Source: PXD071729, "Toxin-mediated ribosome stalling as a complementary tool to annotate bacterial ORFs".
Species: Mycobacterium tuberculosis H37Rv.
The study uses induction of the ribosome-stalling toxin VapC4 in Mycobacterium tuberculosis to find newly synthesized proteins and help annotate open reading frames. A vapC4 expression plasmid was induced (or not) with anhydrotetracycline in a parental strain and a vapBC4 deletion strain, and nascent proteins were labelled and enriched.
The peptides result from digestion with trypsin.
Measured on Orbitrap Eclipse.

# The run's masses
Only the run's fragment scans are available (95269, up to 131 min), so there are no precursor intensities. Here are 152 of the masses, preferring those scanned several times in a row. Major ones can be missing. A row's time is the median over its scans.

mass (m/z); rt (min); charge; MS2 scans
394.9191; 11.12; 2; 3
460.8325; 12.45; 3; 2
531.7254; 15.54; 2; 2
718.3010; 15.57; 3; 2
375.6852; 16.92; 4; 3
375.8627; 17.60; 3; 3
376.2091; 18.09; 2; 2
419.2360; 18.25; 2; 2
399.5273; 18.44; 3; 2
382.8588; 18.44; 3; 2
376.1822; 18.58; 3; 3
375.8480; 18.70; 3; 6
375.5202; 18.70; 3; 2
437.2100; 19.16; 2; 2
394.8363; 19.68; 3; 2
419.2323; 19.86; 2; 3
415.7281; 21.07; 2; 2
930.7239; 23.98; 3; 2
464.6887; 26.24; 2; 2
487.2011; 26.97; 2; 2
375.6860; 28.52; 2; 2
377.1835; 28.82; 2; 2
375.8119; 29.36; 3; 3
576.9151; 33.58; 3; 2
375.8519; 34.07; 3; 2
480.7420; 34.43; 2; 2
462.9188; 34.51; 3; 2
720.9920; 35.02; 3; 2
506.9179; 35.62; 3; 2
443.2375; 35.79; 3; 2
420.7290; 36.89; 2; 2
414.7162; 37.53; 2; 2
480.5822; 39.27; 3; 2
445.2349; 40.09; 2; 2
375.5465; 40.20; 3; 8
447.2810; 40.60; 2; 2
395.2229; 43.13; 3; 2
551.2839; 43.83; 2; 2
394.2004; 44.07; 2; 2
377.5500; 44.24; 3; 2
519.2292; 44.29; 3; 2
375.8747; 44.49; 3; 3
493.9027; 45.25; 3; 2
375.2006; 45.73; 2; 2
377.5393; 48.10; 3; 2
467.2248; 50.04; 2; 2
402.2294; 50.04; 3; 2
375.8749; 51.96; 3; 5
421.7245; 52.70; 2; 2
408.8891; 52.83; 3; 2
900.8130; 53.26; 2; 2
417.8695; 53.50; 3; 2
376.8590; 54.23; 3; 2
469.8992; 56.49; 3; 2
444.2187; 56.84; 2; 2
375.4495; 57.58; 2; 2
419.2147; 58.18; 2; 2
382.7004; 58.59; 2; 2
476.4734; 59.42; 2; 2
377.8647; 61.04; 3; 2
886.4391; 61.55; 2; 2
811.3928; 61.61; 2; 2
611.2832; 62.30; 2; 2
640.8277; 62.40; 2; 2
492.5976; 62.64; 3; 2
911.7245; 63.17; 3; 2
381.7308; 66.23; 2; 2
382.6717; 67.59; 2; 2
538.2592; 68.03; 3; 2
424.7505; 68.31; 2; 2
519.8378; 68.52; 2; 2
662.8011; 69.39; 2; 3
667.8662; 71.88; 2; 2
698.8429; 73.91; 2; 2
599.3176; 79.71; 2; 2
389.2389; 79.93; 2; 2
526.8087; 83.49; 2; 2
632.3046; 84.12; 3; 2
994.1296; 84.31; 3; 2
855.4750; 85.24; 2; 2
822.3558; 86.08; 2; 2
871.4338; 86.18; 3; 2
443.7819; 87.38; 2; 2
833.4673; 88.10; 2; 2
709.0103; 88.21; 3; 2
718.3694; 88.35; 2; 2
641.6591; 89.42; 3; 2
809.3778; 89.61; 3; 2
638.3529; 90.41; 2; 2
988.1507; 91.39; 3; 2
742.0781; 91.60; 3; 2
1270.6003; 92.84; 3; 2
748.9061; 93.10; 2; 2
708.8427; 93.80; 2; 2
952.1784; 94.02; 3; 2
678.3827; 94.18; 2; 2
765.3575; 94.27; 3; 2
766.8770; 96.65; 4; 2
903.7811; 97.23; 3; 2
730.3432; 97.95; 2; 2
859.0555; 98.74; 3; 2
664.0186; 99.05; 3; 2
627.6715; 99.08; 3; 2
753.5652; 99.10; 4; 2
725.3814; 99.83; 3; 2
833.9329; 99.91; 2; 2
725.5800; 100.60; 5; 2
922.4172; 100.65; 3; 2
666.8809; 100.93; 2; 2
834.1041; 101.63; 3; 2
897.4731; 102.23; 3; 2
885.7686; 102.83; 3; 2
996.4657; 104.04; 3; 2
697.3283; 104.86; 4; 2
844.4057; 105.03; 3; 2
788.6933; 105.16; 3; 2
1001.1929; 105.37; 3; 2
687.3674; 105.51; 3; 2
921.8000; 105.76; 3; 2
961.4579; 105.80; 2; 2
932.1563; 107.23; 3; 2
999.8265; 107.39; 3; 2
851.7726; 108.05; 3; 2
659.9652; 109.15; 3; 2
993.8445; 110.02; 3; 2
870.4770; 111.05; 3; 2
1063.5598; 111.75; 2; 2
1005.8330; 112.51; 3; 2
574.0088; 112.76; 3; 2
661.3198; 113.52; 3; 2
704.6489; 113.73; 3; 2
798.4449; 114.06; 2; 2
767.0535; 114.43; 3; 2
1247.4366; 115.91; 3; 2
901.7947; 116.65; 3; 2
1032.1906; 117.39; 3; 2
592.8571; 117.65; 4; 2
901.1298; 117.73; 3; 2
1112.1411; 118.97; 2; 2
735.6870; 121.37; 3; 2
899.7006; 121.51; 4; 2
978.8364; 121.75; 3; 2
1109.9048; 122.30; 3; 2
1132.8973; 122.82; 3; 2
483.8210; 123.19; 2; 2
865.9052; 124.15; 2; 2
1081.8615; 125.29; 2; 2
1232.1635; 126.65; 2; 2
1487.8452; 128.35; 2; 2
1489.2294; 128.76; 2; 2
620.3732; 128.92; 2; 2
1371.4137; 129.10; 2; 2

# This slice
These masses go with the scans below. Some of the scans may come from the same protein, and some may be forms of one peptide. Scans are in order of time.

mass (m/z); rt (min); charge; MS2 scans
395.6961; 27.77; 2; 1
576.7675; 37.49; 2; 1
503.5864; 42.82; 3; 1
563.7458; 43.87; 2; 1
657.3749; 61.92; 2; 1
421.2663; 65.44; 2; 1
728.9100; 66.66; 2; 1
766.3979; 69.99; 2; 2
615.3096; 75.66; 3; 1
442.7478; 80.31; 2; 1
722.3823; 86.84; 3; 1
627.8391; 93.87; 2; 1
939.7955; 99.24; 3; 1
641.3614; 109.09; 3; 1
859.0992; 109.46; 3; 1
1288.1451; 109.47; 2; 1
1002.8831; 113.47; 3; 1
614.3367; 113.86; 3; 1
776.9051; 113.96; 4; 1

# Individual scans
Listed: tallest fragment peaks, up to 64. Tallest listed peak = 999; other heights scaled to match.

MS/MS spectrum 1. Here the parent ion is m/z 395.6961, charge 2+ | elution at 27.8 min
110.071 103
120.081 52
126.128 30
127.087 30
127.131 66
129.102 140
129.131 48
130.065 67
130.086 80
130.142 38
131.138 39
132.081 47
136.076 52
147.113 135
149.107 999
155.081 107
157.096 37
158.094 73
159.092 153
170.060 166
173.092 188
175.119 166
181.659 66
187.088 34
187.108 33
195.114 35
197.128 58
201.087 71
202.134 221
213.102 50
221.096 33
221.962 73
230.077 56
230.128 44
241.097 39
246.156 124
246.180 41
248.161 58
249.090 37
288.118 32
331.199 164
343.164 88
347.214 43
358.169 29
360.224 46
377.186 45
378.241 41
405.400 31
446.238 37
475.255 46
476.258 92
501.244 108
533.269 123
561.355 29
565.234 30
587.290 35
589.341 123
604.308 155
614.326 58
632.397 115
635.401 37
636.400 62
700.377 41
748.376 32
Peak annotations: y1 +R = 175.119; y2 +A = 246.156; y4 +AE = 446.238; y5 +S = 533.269; y6 +A = 604.308; y1-NH3 = 158.094; y3-NH3 = 358.169; a2 = 230.128; imm. W = 159.092
Matches:
  WASAEAR, confident

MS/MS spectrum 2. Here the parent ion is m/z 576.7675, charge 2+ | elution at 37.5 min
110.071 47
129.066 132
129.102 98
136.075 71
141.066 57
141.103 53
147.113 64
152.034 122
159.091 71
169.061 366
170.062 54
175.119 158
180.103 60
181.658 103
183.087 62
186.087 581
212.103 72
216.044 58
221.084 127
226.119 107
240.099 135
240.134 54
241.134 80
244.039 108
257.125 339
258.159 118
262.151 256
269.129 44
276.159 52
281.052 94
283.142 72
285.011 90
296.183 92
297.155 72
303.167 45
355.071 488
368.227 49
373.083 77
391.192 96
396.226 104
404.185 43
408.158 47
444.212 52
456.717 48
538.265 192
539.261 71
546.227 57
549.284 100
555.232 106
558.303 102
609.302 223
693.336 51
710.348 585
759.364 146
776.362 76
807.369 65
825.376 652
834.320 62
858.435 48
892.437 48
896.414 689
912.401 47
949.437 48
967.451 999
Peak annotations: y1 +R = 175.119; y2 +S = 262.151; y3 +E = 391.192; y4 +F = 538.265; y5 +A = 609.302; y6 +T = 710.348; y7 +D = 825.376; y8 +A = 896.414; y9 +A = 967.451; b2 +GQ = 186.087; b3 +A = 257.125; y7-H2O = 807.369; y7-H2O^2 = 404.185; y9-H2O = 949.437; b2-NH3 = 169.061; b3-NH3 = 240.099; b2-NH3 13C = 170.062
Matches:
  GQAADTAFESR, confident

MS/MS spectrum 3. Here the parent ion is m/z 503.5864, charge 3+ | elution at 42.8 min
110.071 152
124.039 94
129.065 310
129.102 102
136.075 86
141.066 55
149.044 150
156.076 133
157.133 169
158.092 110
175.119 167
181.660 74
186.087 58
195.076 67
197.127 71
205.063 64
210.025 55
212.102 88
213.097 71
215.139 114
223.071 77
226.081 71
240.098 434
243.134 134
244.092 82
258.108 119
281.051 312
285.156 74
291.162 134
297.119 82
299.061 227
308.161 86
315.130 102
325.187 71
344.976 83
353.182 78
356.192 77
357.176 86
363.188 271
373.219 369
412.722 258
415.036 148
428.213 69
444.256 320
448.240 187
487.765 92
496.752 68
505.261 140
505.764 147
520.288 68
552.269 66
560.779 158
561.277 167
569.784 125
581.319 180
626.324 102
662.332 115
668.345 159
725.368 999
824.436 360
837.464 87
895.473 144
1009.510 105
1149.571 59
Peak annotations: y1 +R = 175.119; y3 +PT = 373.219; y4 +A = 444.256; y5 +H = 581.319; y5^2 = 291.162; y6 +S = 668.345; y7 +G = 725.368; y7^2 = 363.188; y8 +V = 824.436; y8^2 = 412.722; y9 +A = 895.473; y9^2 = 448.240; y10 +N = 1009.510; y10^2 = 505.261; y11^2 +E = 569.784; y12^2 +L = 626.324; b2 +EQ = 258.108; y1-NH3 = 158.092; y3-NH3 = 356.192; y10-NH3^2 = 496.752; y11-H2O^2 = 560.779; b2-H2O = 240.098; b3-H2O = 353.182; int. NA = 186.087; int. LE-CO = 215.139; int. EN-H2O = 226.081; int. LE = 243.134; int. EN = 244.092; int. NAV = 285.156; int. ENA-H2O = 297.119; int. ENA = 315.130; int. LEN = 357.176; int. LENA = 428.213; imm. H = 110.071; y10^2 13C = 505.764; y11-H2O^2 13C = 561.277
Matches:
  EQLENAVGSHAPTR, confident

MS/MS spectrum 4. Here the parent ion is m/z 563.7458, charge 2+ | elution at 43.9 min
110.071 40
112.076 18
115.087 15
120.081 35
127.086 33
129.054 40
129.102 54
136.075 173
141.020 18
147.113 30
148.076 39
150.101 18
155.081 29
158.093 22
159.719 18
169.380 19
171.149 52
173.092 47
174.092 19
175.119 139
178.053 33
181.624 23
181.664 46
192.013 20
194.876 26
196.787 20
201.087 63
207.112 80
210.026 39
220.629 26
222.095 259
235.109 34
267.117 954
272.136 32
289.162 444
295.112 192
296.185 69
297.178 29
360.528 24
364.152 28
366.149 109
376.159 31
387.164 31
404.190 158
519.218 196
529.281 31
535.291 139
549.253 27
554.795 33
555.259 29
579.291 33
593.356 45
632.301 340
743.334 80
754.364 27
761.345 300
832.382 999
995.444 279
Peak annotations: y1 +R = 175.119; y2 +N = 289.162; y3 +D = 404.190; y4 +D = 519.218; y5 +I = 632.301; y6 +E = 761.345; y7 +A = 832.382; y8 +Y = 995.444; b2 +MY = 295.112; b3 +A = 366.149; y1-NH3 = 158.093; y2-NH3 = 272.136; y3-NH3 = 387.164; y6-H2O = 743.334; a2 = 267.117; int. AE-CO = 173.092; int. AE = 201.087; int. YA-CO = 207.112; int. YA = 235.109; int. YAE = 364.152; imm. Y = 136.075
Matches:
  MYAEIDDNR, confident

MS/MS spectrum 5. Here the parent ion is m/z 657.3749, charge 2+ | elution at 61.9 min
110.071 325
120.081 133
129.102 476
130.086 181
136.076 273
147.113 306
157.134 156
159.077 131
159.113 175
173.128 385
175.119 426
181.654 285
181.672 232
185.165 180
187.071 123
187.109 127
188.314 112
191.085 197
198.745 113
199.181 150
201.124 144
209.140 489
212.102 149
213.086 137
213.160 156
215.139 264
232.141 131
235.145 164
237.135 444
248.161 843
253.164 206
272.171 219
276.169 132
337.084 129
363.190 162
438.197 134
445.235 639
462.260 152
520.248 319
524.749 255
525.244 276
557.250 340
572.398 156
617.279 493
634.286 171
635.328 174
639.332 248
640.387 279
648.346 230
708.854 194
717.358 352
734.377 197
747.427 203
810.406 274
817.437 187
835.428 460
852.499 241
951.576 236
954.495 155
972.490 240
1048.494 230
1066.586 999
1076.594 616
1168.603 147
Peak annotations: y1 +K = 147.113; y2 +T = 248.161; y3 +D = 363.190; y4 +V = 462.260; b8 = 852.499; b9 +V = 951.576; b10 +D = 1066.586; y1-H2O = 129.102; y1-NH3 = 130.086; y4-NH3 = 445.235; b2-NH3 = 253.164
Matches:
  LRPGDSLLVDTK, fairly confident

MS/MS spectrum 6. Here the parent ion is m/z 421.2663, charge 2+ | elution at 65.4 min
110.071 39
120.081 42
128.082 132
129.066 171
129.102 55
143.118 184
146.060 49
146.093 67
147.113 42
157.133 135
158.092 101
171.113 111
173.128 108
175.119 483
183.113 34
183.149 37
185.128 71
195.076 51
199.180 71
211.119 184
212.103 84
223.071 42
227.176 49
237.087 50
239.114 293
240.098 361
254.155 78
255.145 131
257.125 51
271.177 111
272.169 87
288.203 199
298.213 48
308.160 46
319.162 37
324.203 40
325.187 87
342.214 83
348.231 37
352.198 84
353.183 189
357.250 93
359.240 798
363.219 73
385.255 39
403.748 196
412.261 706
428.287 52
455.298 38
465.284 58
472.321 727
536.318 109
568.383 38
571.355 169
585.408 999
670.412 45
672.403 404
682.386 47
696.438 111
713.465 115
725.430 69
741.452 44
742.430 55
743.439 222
Peak annotations: y1 +R = 175.119; y2 +L = 288.203; y3 +A = 359.240; y4 +L = 472.321; y5 +L = 585.408; y6 +Q = 713.465; b2 +QQ = 257.125; y1-NH3 = 158.092; y2-NH3 = 271.177; y4-NH3 = 455.298; y5-NH3 = 568.383; y6-NH3 = 696.438; b2-H2O = 239.114; b2-NH3 = 240.098; b3-H2O = 352.198; b3-NH3 = 353.183; b4-H2O = 465.284; b5-H2O = 536.318; a3 = 342.214; parent-H2O^2 = 412.261; int. LA-CO = 157.133; int. LA = 185.128; int. LL-CO = 199.180; int. LL = 227.176; int. LLA = 298.213
Matches:
  QQLLALR, confident
Probable second peptide in the scan: VALEAPLK (2+), giving y1 = 147.113; b2 = 171.113; y3 = 357.250; y4 = 428.287; y6 = 670.412; y7 = 741.452

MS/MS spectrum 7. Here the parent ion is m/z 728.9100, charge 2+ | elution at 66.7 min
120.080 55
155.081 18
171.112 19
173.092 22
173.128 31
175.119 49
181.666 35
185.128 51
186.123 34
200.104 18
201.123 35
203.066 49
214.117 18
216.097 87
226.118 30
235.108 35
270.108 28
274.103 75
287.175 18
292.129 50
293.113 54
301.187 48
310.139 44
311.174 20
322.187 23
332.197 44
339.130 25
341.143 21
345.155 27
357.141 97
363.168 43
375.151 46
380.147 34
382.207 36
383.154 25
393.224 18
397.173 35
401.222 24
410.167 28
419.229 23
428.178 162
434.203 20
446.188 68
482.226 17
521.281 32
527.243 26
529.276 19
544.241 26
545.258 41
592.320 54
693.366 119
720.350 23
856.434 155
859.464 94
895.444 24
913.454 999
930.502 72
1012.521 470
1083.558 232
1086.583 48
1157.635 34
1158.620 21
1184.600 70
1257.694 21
Peak annotations: y1 +R = 175.119; y8 = 859.464; y9 +A = 930.502; y11 +GV = 1086.583; y12 +A = 1157.635; b2 +TV = 201.123; a2 = 173.128
Matches:
  TVVAGVAPNALTSTR, tentative
Probable second peptide in the scan: SDATAVGYTAQAFR (2+), giving b2 = 203.066; b3 = 274.103; y2 = 322.187; b4 = 375.151; y3 = 393.224; b5 = 446.188; y4 = 521.281; b6 = 545.258; y5 = 592.320; y6 = 693.366; y7 = 856.434; y8 = 913.454; y9 = 1012.521; y10 = 1083.558; y11 = 1184.600

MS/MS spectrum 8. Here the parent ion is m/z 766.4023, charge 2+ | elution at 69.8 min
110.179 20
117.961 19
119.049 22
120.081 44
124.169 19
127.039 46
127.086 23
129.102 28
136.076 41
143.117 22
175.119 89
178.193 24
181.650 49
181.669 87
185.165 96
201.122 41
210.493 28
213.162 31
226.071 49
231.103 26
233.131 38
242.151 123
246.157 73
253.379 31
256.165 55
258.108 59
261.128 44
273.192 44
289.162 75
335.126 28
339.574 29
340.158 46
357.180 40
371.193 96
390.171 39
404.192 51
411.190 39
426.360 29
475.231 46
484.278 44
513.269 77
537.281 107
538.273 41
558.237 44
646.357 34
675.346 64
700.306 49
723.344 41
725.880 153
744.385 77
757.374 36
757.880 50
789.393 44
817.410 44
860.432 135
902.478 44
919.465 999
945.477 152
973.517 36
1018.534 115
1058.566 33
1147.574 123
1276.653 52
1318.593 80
Peak annotations: y1 +R = 175.119; y4 +YAQ = 537.281; y6 +AD = 723.344; y8 +PV = 919.465; y9 +V = 1018.534; y10 +E = 1147.574; b3 +AAL = 256.165; b5 +QE = 513.269; int. QEV = 357.180; int. LQE = 371.193; imm. Y = 136.076
Matches:
  AALQEVPVADYAQR selected as M+1, confident

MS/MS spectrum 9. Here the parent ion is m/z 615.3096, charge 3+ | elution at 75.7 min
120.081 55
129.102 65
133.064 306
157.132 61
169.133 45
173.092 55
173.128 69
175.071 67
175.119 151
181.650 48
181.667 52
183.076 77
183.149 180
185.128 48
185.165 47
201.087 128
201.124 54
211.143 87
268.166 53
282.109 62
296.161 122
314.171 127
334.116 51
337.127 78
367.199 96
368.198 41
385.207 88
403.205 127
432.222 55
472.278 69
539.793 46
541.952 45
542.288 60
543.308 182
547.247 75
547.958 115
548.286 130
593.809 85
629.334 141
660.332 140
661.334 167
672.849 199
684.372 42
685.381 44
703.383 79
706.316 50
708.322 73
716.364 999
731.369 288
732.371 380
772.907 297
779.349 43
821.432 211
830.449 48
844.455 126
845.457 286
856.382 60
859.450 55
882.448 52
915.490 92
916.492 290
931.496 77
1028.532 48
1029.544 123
Peak annotations: y1 +R = 175.119; y9^2 = 543.308; y11^2 +GD = 629.334; y12^2 +S = 672.849; y13^2 +S = 716.364; y14^2 +L = 772.907; y15^2 +P = 821.432; y15^3 = 547.958; b3-H2O = 282.109; a2 = 175.071
Matches:
  DSPLSSGDAAELEQLRR, confident
Probable second peptide in the scan: EALALALDQER (2+), giving b2 = 201.087; b3 = 314.171; b4 = 385.207; y3 = 432.222; y4 = 547.247; y5 = 660.332; y6 = 731.369; y7 = 844.455; y8 = 915.490

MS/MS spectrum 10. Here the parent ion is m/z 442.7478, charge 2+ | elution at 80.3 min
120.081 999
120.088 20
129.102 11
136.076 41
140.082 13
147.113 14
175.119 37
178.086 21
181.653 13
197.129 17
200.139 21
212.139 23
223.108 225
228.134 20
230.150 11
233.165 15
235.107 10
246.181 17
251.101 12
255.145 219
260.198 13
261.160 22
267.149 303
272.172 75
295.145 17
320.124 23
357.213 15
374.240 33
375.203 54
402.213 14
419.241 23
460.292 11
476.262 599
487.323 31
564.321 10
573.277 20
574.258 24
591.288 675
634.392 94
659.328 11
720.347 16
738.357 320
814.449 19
Peak annotations: y1 +K = 147.113; y2 +I = 260.198; y3 +N = 374.240; y4 +L = 487.323; y5 +F = 634.392; b2 +SY = 251.101; y1-H2O = 129.102; y3-NH3 = 357.213; a2 = 223.108; int. FLN = 375.203; imm. F = 120.081; imm. Y = 136.076
Matches:
  SYFLNIK, confident
Probable second peptide in the scan: FFDGFPR (2+), giving y1 = 175.119; y2 = 272.172; b2 = 295.145; y3 = 419.241; y4 = 476.262; y5 = 591.288; y6 = 738.357

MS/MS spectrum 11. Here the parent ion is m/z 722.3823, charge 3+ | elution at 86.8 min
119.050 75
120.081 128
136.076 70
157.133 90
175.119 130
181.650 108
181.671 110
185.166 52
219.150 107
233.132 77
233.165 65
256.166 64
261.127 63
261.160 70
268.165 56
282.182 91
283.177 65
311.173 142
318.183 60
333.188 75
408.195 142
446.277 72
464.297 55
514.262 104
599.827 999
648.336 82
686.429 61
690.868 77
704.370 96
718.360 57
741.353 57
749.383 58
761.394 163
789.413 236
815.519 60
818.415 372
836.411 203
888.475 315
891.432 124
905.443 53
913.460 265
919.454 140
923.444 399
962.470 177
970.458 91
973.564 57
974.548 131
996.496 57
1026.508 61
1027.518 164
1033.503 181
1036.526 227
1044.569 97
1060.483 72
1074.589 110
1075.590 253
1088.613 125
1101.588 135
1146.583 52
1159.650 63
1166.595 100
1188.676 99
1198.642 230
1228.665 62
Peak annotations: y1 +R = 175.119; y4 +ALS = 446.277; y7 +GSN = 704.370; y8 +G = 761.394; y9 +G = 818.415; y10 +T = 919.454; b8 = 815.519; b11 +SAD = 1088.613; b12 +A = 1159.650; b13-H2O = 1228.665; a2 = 157.133
Matches:
  ALLGHPLISADASTGGGSNALSR, fairly confident
Probable second peptide in the scan: LFM(ox)LSSTSSDALR (2+), giving b2 = 261.160; b3 = 408.195; y6 = 648.336; y7 = 749.383; y8 = 836.411; y9 = 923.444; b9 = 970.458; y10 = 1036.526

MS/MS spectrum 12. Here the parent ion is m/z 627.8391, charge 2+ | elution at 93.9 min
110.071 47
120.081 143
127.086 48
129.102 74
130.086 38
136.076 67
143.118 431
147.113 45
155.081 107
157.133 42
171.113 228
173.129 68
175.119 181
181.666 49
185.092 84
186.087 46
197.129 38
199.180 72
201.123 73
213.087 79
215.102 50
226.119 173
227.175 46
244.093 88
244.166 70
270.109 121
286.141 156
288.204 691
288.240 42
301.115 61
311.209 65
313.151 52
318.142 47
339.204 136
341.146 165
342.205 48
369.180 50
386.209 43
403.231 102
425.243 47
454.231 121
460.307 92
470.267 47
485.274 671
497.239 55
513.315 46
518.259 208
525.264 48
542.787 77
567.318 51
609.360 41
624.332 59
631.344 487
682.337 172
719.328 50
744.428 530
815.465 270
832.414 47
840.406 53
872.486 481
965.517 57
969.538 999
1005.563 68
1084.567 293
Peak annotations: y1 +R = 175.119; y2 +I = 288.204; y3 +D = 403.231; y4 +D = 518.259; y5 +I = 631.344; y6 +L = 744.428; y7 +A = 815.465; y8 +G = 872.486; y9 +P = 969.538; y9^2 = 485.274; y10 +D = 1084.567; y10^2 = 542.787; b2 +AV = 171.113; b3 +D = 286.141; b7 = 624.332; y3-NH3 = 386.209; a2 = 143.118; int. PG-CO = 127.086; int. PG = 155.081; int. DP-CO = 185.092; int. LI-CO = 199.180; int. DP = 213.087; int. VD = 215.102; int. PGA = 226.119; int. LI = 227.175; int. DPG = 270.109; int. PGAL = 339.204; int. DPGA = 341.146; int. LID = 342.205; int. VDPG = 369.180; int. PGALID = 567.318
Matches:
  AVDPGALIDDIR, confident

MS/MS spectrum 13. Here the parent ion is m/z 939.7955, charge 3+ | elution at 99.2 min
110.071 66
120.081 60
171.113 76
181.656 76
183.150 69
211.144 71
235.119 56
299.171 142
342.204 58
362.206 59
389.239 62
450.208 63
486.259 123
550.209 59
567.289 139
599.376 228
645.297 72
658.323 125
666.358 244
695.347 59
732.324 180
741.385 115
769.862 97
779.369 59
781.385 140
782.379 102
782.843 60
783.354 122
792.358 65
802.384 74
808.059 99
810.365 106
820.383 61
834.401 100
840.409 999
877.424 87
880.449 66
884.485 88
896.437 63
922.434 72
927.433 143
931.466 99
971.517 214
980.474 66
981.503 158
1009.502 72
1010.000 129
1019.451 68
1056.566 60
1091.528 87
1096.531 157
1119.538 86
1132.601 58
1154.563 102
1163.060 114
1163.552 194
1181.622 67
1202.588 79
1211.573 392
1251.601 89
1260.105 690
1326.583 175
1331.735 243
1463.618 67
Peak annotations: y5 = 567.289; y6 +V = 666.358; y7 +D = 781.385; y8 +V = 880.449; y9 +T = 981.503; y10 +D = 1096.531; y12 +DD = 1326.583; y13^2 +H = 732.324; y14^2 +T = 782.843; y19^2 = 1009.502; y21^2 +GY = 1119.538; y22^2 +S = 1163.060; y24^2 +PP = 1260.105; y24^3 = 840.409; b2 +LG = 171.113; b3 +Q = 299.171; y17-H2O^2 = 922.434; y23-H2O^2 = 1202.588; y24-NH3^2 = 1251.601; b8-H2O = 782.379; b20-H2O^2 = 1010.000; imm. H = 110.071; imm. F = 120.081; y22^2 13C = 1163.552
Matches:
  LGQPPSGYGVLLATHDDDTVDVFTSGR, confident

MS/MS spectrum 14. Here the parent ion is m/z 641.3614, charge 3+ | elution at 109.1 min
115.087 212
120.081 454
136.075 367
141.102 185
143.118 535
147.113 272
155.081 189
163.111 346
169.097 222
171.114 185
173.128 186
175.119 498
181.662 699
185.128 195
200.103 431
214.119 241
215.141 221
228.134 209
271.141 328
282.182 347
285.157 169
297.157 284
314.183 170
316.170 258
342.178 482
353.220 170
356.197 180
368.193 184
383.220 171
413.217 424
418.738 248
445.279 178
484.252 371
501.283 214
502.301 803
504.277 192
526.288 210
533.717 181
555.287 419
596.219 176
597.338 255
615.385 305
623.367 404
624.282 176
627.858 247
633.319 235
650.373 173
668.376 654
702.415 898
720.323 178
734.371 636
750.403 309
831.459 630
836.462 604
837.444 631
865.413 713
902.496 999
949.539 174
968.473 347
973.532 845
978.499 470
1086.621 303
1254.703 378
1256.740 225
Peak annotations: y1 +K = 147.113; y4 +NAI = 445.279; y5 +G = 502.301; y6 +I = 615.385; y7 +S = 702.415; y8 +E = 831.459; y9 +A = 902.496; y10 +A = 973.532; y11 +L = 1086.621; y13 +PA = 1254.703; y13^2 = 627.858; b3 +AGA = 200.103; b4 +A = 271.141; b5 +A = 342.178; b6 +A = 413.217; b7 +A = 484.252; b8 +A = 555.287; b9 +L = 668.376; b11 +PA = 836.462; b12 +L = 949.539; a5 = 314.183; int. PA-CO = 141.102; int. IG-CO = 143.118; int. PA = 169.097; int. IG = 171.114; int. AL = 185.128; int. AAA = 214.119; int. ALP = 282.182; int. IGN = 285.157; int. AALP = 353.220
Matches:
  AGAAAAAALPALAAESIGNAIK, confident

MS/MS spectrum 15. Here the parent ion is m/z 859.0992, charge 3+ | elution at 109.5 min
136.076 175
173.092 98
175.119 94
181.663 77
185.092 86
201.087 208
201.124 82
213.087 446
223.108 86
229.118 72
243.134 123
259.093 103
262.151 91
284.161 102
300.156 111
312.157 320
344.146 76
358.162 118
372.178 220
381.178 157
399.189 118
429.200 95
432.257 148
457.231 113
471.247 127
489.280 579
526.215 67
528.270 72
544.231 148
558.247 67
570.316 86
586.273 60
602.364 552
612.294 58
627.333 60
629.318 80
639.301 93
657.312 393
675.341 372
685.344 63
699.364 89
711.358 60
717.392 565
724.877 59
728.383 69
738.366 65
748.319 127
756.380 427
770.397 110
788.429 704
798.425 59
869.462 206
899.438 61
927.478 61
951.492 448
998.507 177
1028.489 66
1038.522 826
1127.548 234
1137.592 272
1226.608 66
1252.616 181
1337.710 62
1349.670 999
Peak annotations: y1 +R = 175.119; y2 +S = 262.151; y4 +GL = 432.257; y5 +G = 489.280; y6 +I = 602.364; y7 +D = 717.392; y8 +A = 788.429; y9 +Y = 951.492; y10 +S = 1038.522; y11 +V = 1137.592; y12 +D = 1252.616; y13 +P = 1349.670; y13^2 = 675.341; y14^2 +V = 724.877; b2 +AE = 201.087; b3 +V = 300.156; b4 +E = 429.200; b5 +D = 544.231; b6 +L = 657.312; b7 +V = 756.380; b8 +L = 869.462; b9 +E = 998.507; b10 +E = 1127.548; b11 +V = 1226.608; b5-H2O = 526.215; b6-H2O = 639.301; b7-H2O = 738.366; a2 = 173.092; a6 = 629.318; a7 = 728.383; int. PD-CO = 185.092; int. LS = 201.124; int. PD = 213.087; int. EV = 229.118; int. LE = 243.134; int. EE = 259.093; int. VPD = 312.157; int. VED = 344.146; int. EVE = 358.162; int. LEE = 372.178; int. PDVS = 399.189; int. VEDL = 457.231; int. VLEE = 471.247; imm. Y = 136.076
Matches:
  AEVEDLVLEEVPDVSYADIGGLSR, confident

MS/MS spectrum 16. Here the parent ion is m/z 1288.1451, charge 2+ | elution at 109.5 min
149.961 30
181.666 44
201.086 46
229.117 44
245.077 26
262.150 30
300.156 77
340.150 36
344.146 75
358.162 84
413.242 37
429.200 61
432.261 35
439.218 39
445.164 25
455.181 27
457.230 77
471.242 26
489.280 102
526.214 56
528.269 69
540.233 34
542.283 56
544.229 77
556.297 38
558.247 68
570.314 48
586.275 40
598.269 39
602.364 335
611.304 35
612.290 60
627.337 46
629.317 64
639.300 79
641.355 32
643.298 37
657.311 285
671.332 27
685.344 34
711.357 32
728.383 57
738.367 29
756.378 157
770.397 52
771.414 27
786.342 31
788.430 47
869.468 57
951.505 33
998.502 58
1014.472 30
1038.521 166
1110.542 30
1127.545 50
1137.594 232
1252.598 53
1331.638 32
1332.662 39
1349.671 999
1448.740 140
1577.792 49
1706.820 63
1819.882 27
The same neutral mass as scan 15, in a different charge state and at about the same time. Shared peaks include scan 15's y5, y6, y8, y9, y10, y11, y12 and y13.
Peak annotations: y2 +SR = 262.150; y4 +GL = 432.261; y5 +G = 489.280; y6 +I = 602.364; y8 +AD = 788.430; y9 +Y = 951.505; y10 +S = 1038.521; y11 +V = 1137.594; y12 +D = 1252.598; y13 +P = 1349.671; y14 +V = 1448.740; y15 +E = 1577.792; y16 +E = 1706.820; y17 +L = 1819.882; b2 +AE = 201.086; b3 +V = 300.156; b4 +E = 429.200; b5 +D = 544.229; b6 +L = 657.311; b7 +V = 756.378; b8 +L = 869.468; b9 +E = 998.502; b10 +E = 1127.545; y8-NH3 = 771.414; y13-H2O = 1331.638; y13-NH3 = 1332.662; b5-H2O = 526.214; b6-H2O = 639.300; b7-H2O = 738.367; a6 = 629.317; a7 = 728.383; int. EV = 229.117; int. ED = 245.077; int. EVE-H2O = 340.150; int. VED = 344.146; int. EVE = 358.162; int. VEDL = 457.230; int. VLEE = 471.242
Matches:
  AEVEDLVLEEVPDVSYADIGGLSR, confident

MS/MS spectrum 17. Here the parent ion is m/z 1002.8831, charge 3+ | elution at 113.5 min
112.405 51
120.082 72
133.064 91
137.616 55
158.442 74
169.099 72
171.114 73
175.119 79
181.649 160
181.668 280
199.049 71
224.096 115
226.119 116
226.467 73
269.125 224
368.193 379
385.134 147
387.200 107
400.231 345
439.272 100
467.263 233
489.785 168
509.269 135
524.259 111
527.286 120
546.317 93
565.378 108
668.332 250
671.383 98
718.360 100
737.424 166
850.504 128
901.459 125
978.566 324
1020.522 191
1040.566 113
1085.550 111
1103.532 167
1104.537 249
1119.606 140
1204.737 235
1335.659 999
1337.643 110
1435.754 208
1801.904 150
Peak annotations: y1 +R = 175.119; y3 +PD = 387.200; y4 +H = 524.259; y11 = 1335.659; y11^2 = 668.332; y16 = 1801.904; y16^2 = 901.459; b6 = 527.286; b8 +PI = 737.424; b9 +I = 850.504; b11 +AG = 978.566; b13 +LI = 1204.737; b6-H2O = 509.269; a2 = 171.114; int. GAP = 226.119; int. PGN = 269.125; int. PGNV = 368.193; int. PGNVV = 467.263
Matches:
  TPVTGAPIIAGLIPGNVVPEEILTEHPDR selected as M+1, fairly confident

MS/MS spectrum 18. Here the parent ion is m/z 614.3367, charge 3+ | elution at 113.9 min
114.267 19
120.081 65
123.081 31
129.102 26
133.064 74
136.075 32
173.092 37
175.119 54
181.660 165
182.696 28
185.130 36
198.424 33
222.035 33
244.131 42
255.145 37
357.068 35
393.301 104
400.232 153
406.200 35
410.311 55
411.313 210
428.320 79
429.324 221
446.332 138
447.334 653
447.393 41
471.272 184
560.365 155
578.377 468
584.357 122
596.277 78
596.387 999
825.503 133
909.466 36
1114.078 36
Peak annotations: y1 +R = 175.119; y4 +GAP = 400.232; y5 +A = 471.272; y6 +L = 584.357; y9 +GAL = 825.503; b2 +TA = 173.092; b3 +A = 244.131; y2-NH3 = 255.145
Matches:
  TAALMAASAEVGALLAGAPR, fairly confident

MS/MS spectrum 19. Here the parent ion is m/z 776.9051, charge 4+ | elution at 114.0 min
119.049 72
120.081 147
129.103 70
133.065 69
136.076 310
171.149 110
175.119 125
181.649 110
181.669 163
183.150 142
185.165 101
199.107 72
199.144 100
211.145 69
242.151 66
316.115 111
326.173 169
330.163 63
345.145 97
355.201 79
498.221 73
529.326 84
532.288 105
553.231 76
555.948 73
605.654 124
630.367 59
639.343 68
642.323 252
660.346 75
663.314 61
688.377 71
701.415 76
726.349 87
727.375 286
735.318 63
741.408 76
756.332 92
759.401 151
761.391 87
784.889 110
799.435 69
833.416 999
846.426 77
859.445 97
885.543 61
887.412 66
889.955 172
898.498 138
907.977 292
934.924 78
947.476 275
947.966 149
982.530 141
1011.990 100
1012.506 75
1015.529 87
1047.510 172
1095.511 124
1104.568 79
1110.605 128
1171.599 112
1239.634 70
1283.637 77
Peak annotations: y1 +R = 175.119; y4 +TRP = 529.326; y11 = 1283.637; y11^2 = 642.323; y13^2 +GL = 727.375; y14^2 +D = 784.889; y15^2 +P = 833.416; y15^3 = 555.948; y16^2 +L = 889.955; y17^2 +D = 947.476; y18^2 +E = 1011.990; y19^2 +A = 1047.510; b2 +VV = 199.144; b6 = 688.377; b8 +PL = 898.498; a2 = 171.149; int. AED = 316.115; int. DPL = 326.173
Matches:
  VVW(kyn)LADPLIAEDLPDGLPEALNDDTRPR, doubtful

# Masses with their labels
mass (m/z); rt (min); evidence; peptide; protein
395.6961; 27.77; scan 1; WASAEAR; Rv3398c
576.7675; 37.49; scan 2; GQAADTAFESR; Rv3398c
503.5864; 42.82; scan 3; EQLENAVGSHAPTR; mpa
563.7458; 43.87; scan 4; MYAEIDDNR; mpa
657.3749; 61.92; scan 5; LRPGDSLLVDTK; mpa
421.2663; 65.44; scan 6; QQLLALR; mpa
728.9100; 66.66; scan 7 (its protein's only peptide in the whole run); TVVAGVAPNALTSTR (uncertain); Possible oxidoreductase (L0T2Z1), if the peptide is right (rests on one peptide)
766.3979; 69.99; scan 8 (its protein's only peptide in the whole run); AALQEVPVADYAQR selected as M+1; Possible oxidoreductase (L0T2Z1) (rests on one peptide)
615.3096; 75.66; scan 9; DSPLSSGDAAELEQLRR; mpa
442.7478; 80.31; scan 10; SYFLNIK; mpa
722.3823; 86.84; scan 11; ALLGHPLISADASTGGGSNALSR; PE12
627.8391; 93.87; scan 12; AVDPGALIDDIR; moaC2
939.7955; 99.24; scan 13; LGQPPSGYGVLLATHDDDTVDVFTSGR; mpa
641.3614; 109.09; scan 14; AGAAAAAALPALAAESIGNAIK; PE12
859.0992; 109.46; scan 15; AEVEDLVLEEVPDVSYADIGGLSR; mpa
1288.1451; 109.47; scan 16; AEVEDLVLEEVPDVSYADIGGLSR; mpa
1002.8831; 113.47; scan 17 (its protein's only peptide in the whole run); TPVTGAPIIAGLIPGNVVPEEILTEHPDR selected as M+1; Possible oxidoreductase (L0T2Z1) (rests on one peptide)
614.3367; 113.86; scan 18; TAALMAASAEVGALLAGAPR; Rv3398c
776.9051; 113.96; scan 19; VVW(kyn)LADPLIAEDLPDGLPEALNDDTRPR (only a guess); mpa, if the peptide is right

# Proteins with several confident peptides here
- Scans 1, 2 and 18: 3 peptides of (2E,6E)-farnesyl diphosphate synthase (Rv3398c, P9WKH1). These scans cover residues 176-186, 202-221 and 318-324 of its 359 residues.
- Scans 3, 4, 5, 6, 9, 10, 13, 15 and 16: 8 peptides of Proteasome-associated ATPase (mpa, P9WQN5). These scans cover residues 15-31, 38-51, 82-88, 94-120, 214-225, 236-259, 327-333 and 486-494 of its 609 residues. Scan 19 may belong here too.
- Scans 8 and 17: 2 peptides of Possible oxidoreductase (Rv0197, L0T2Z1). These scans cover residues 254-267 and 342-370 of its 762 residues. Scan 7 may belong here too.
- Scans 11 and 14: 2 peptides of PE family protein PE12 (PE12, L7N693). These scans cover residues 109-131 and 180-201 of its 308 residues.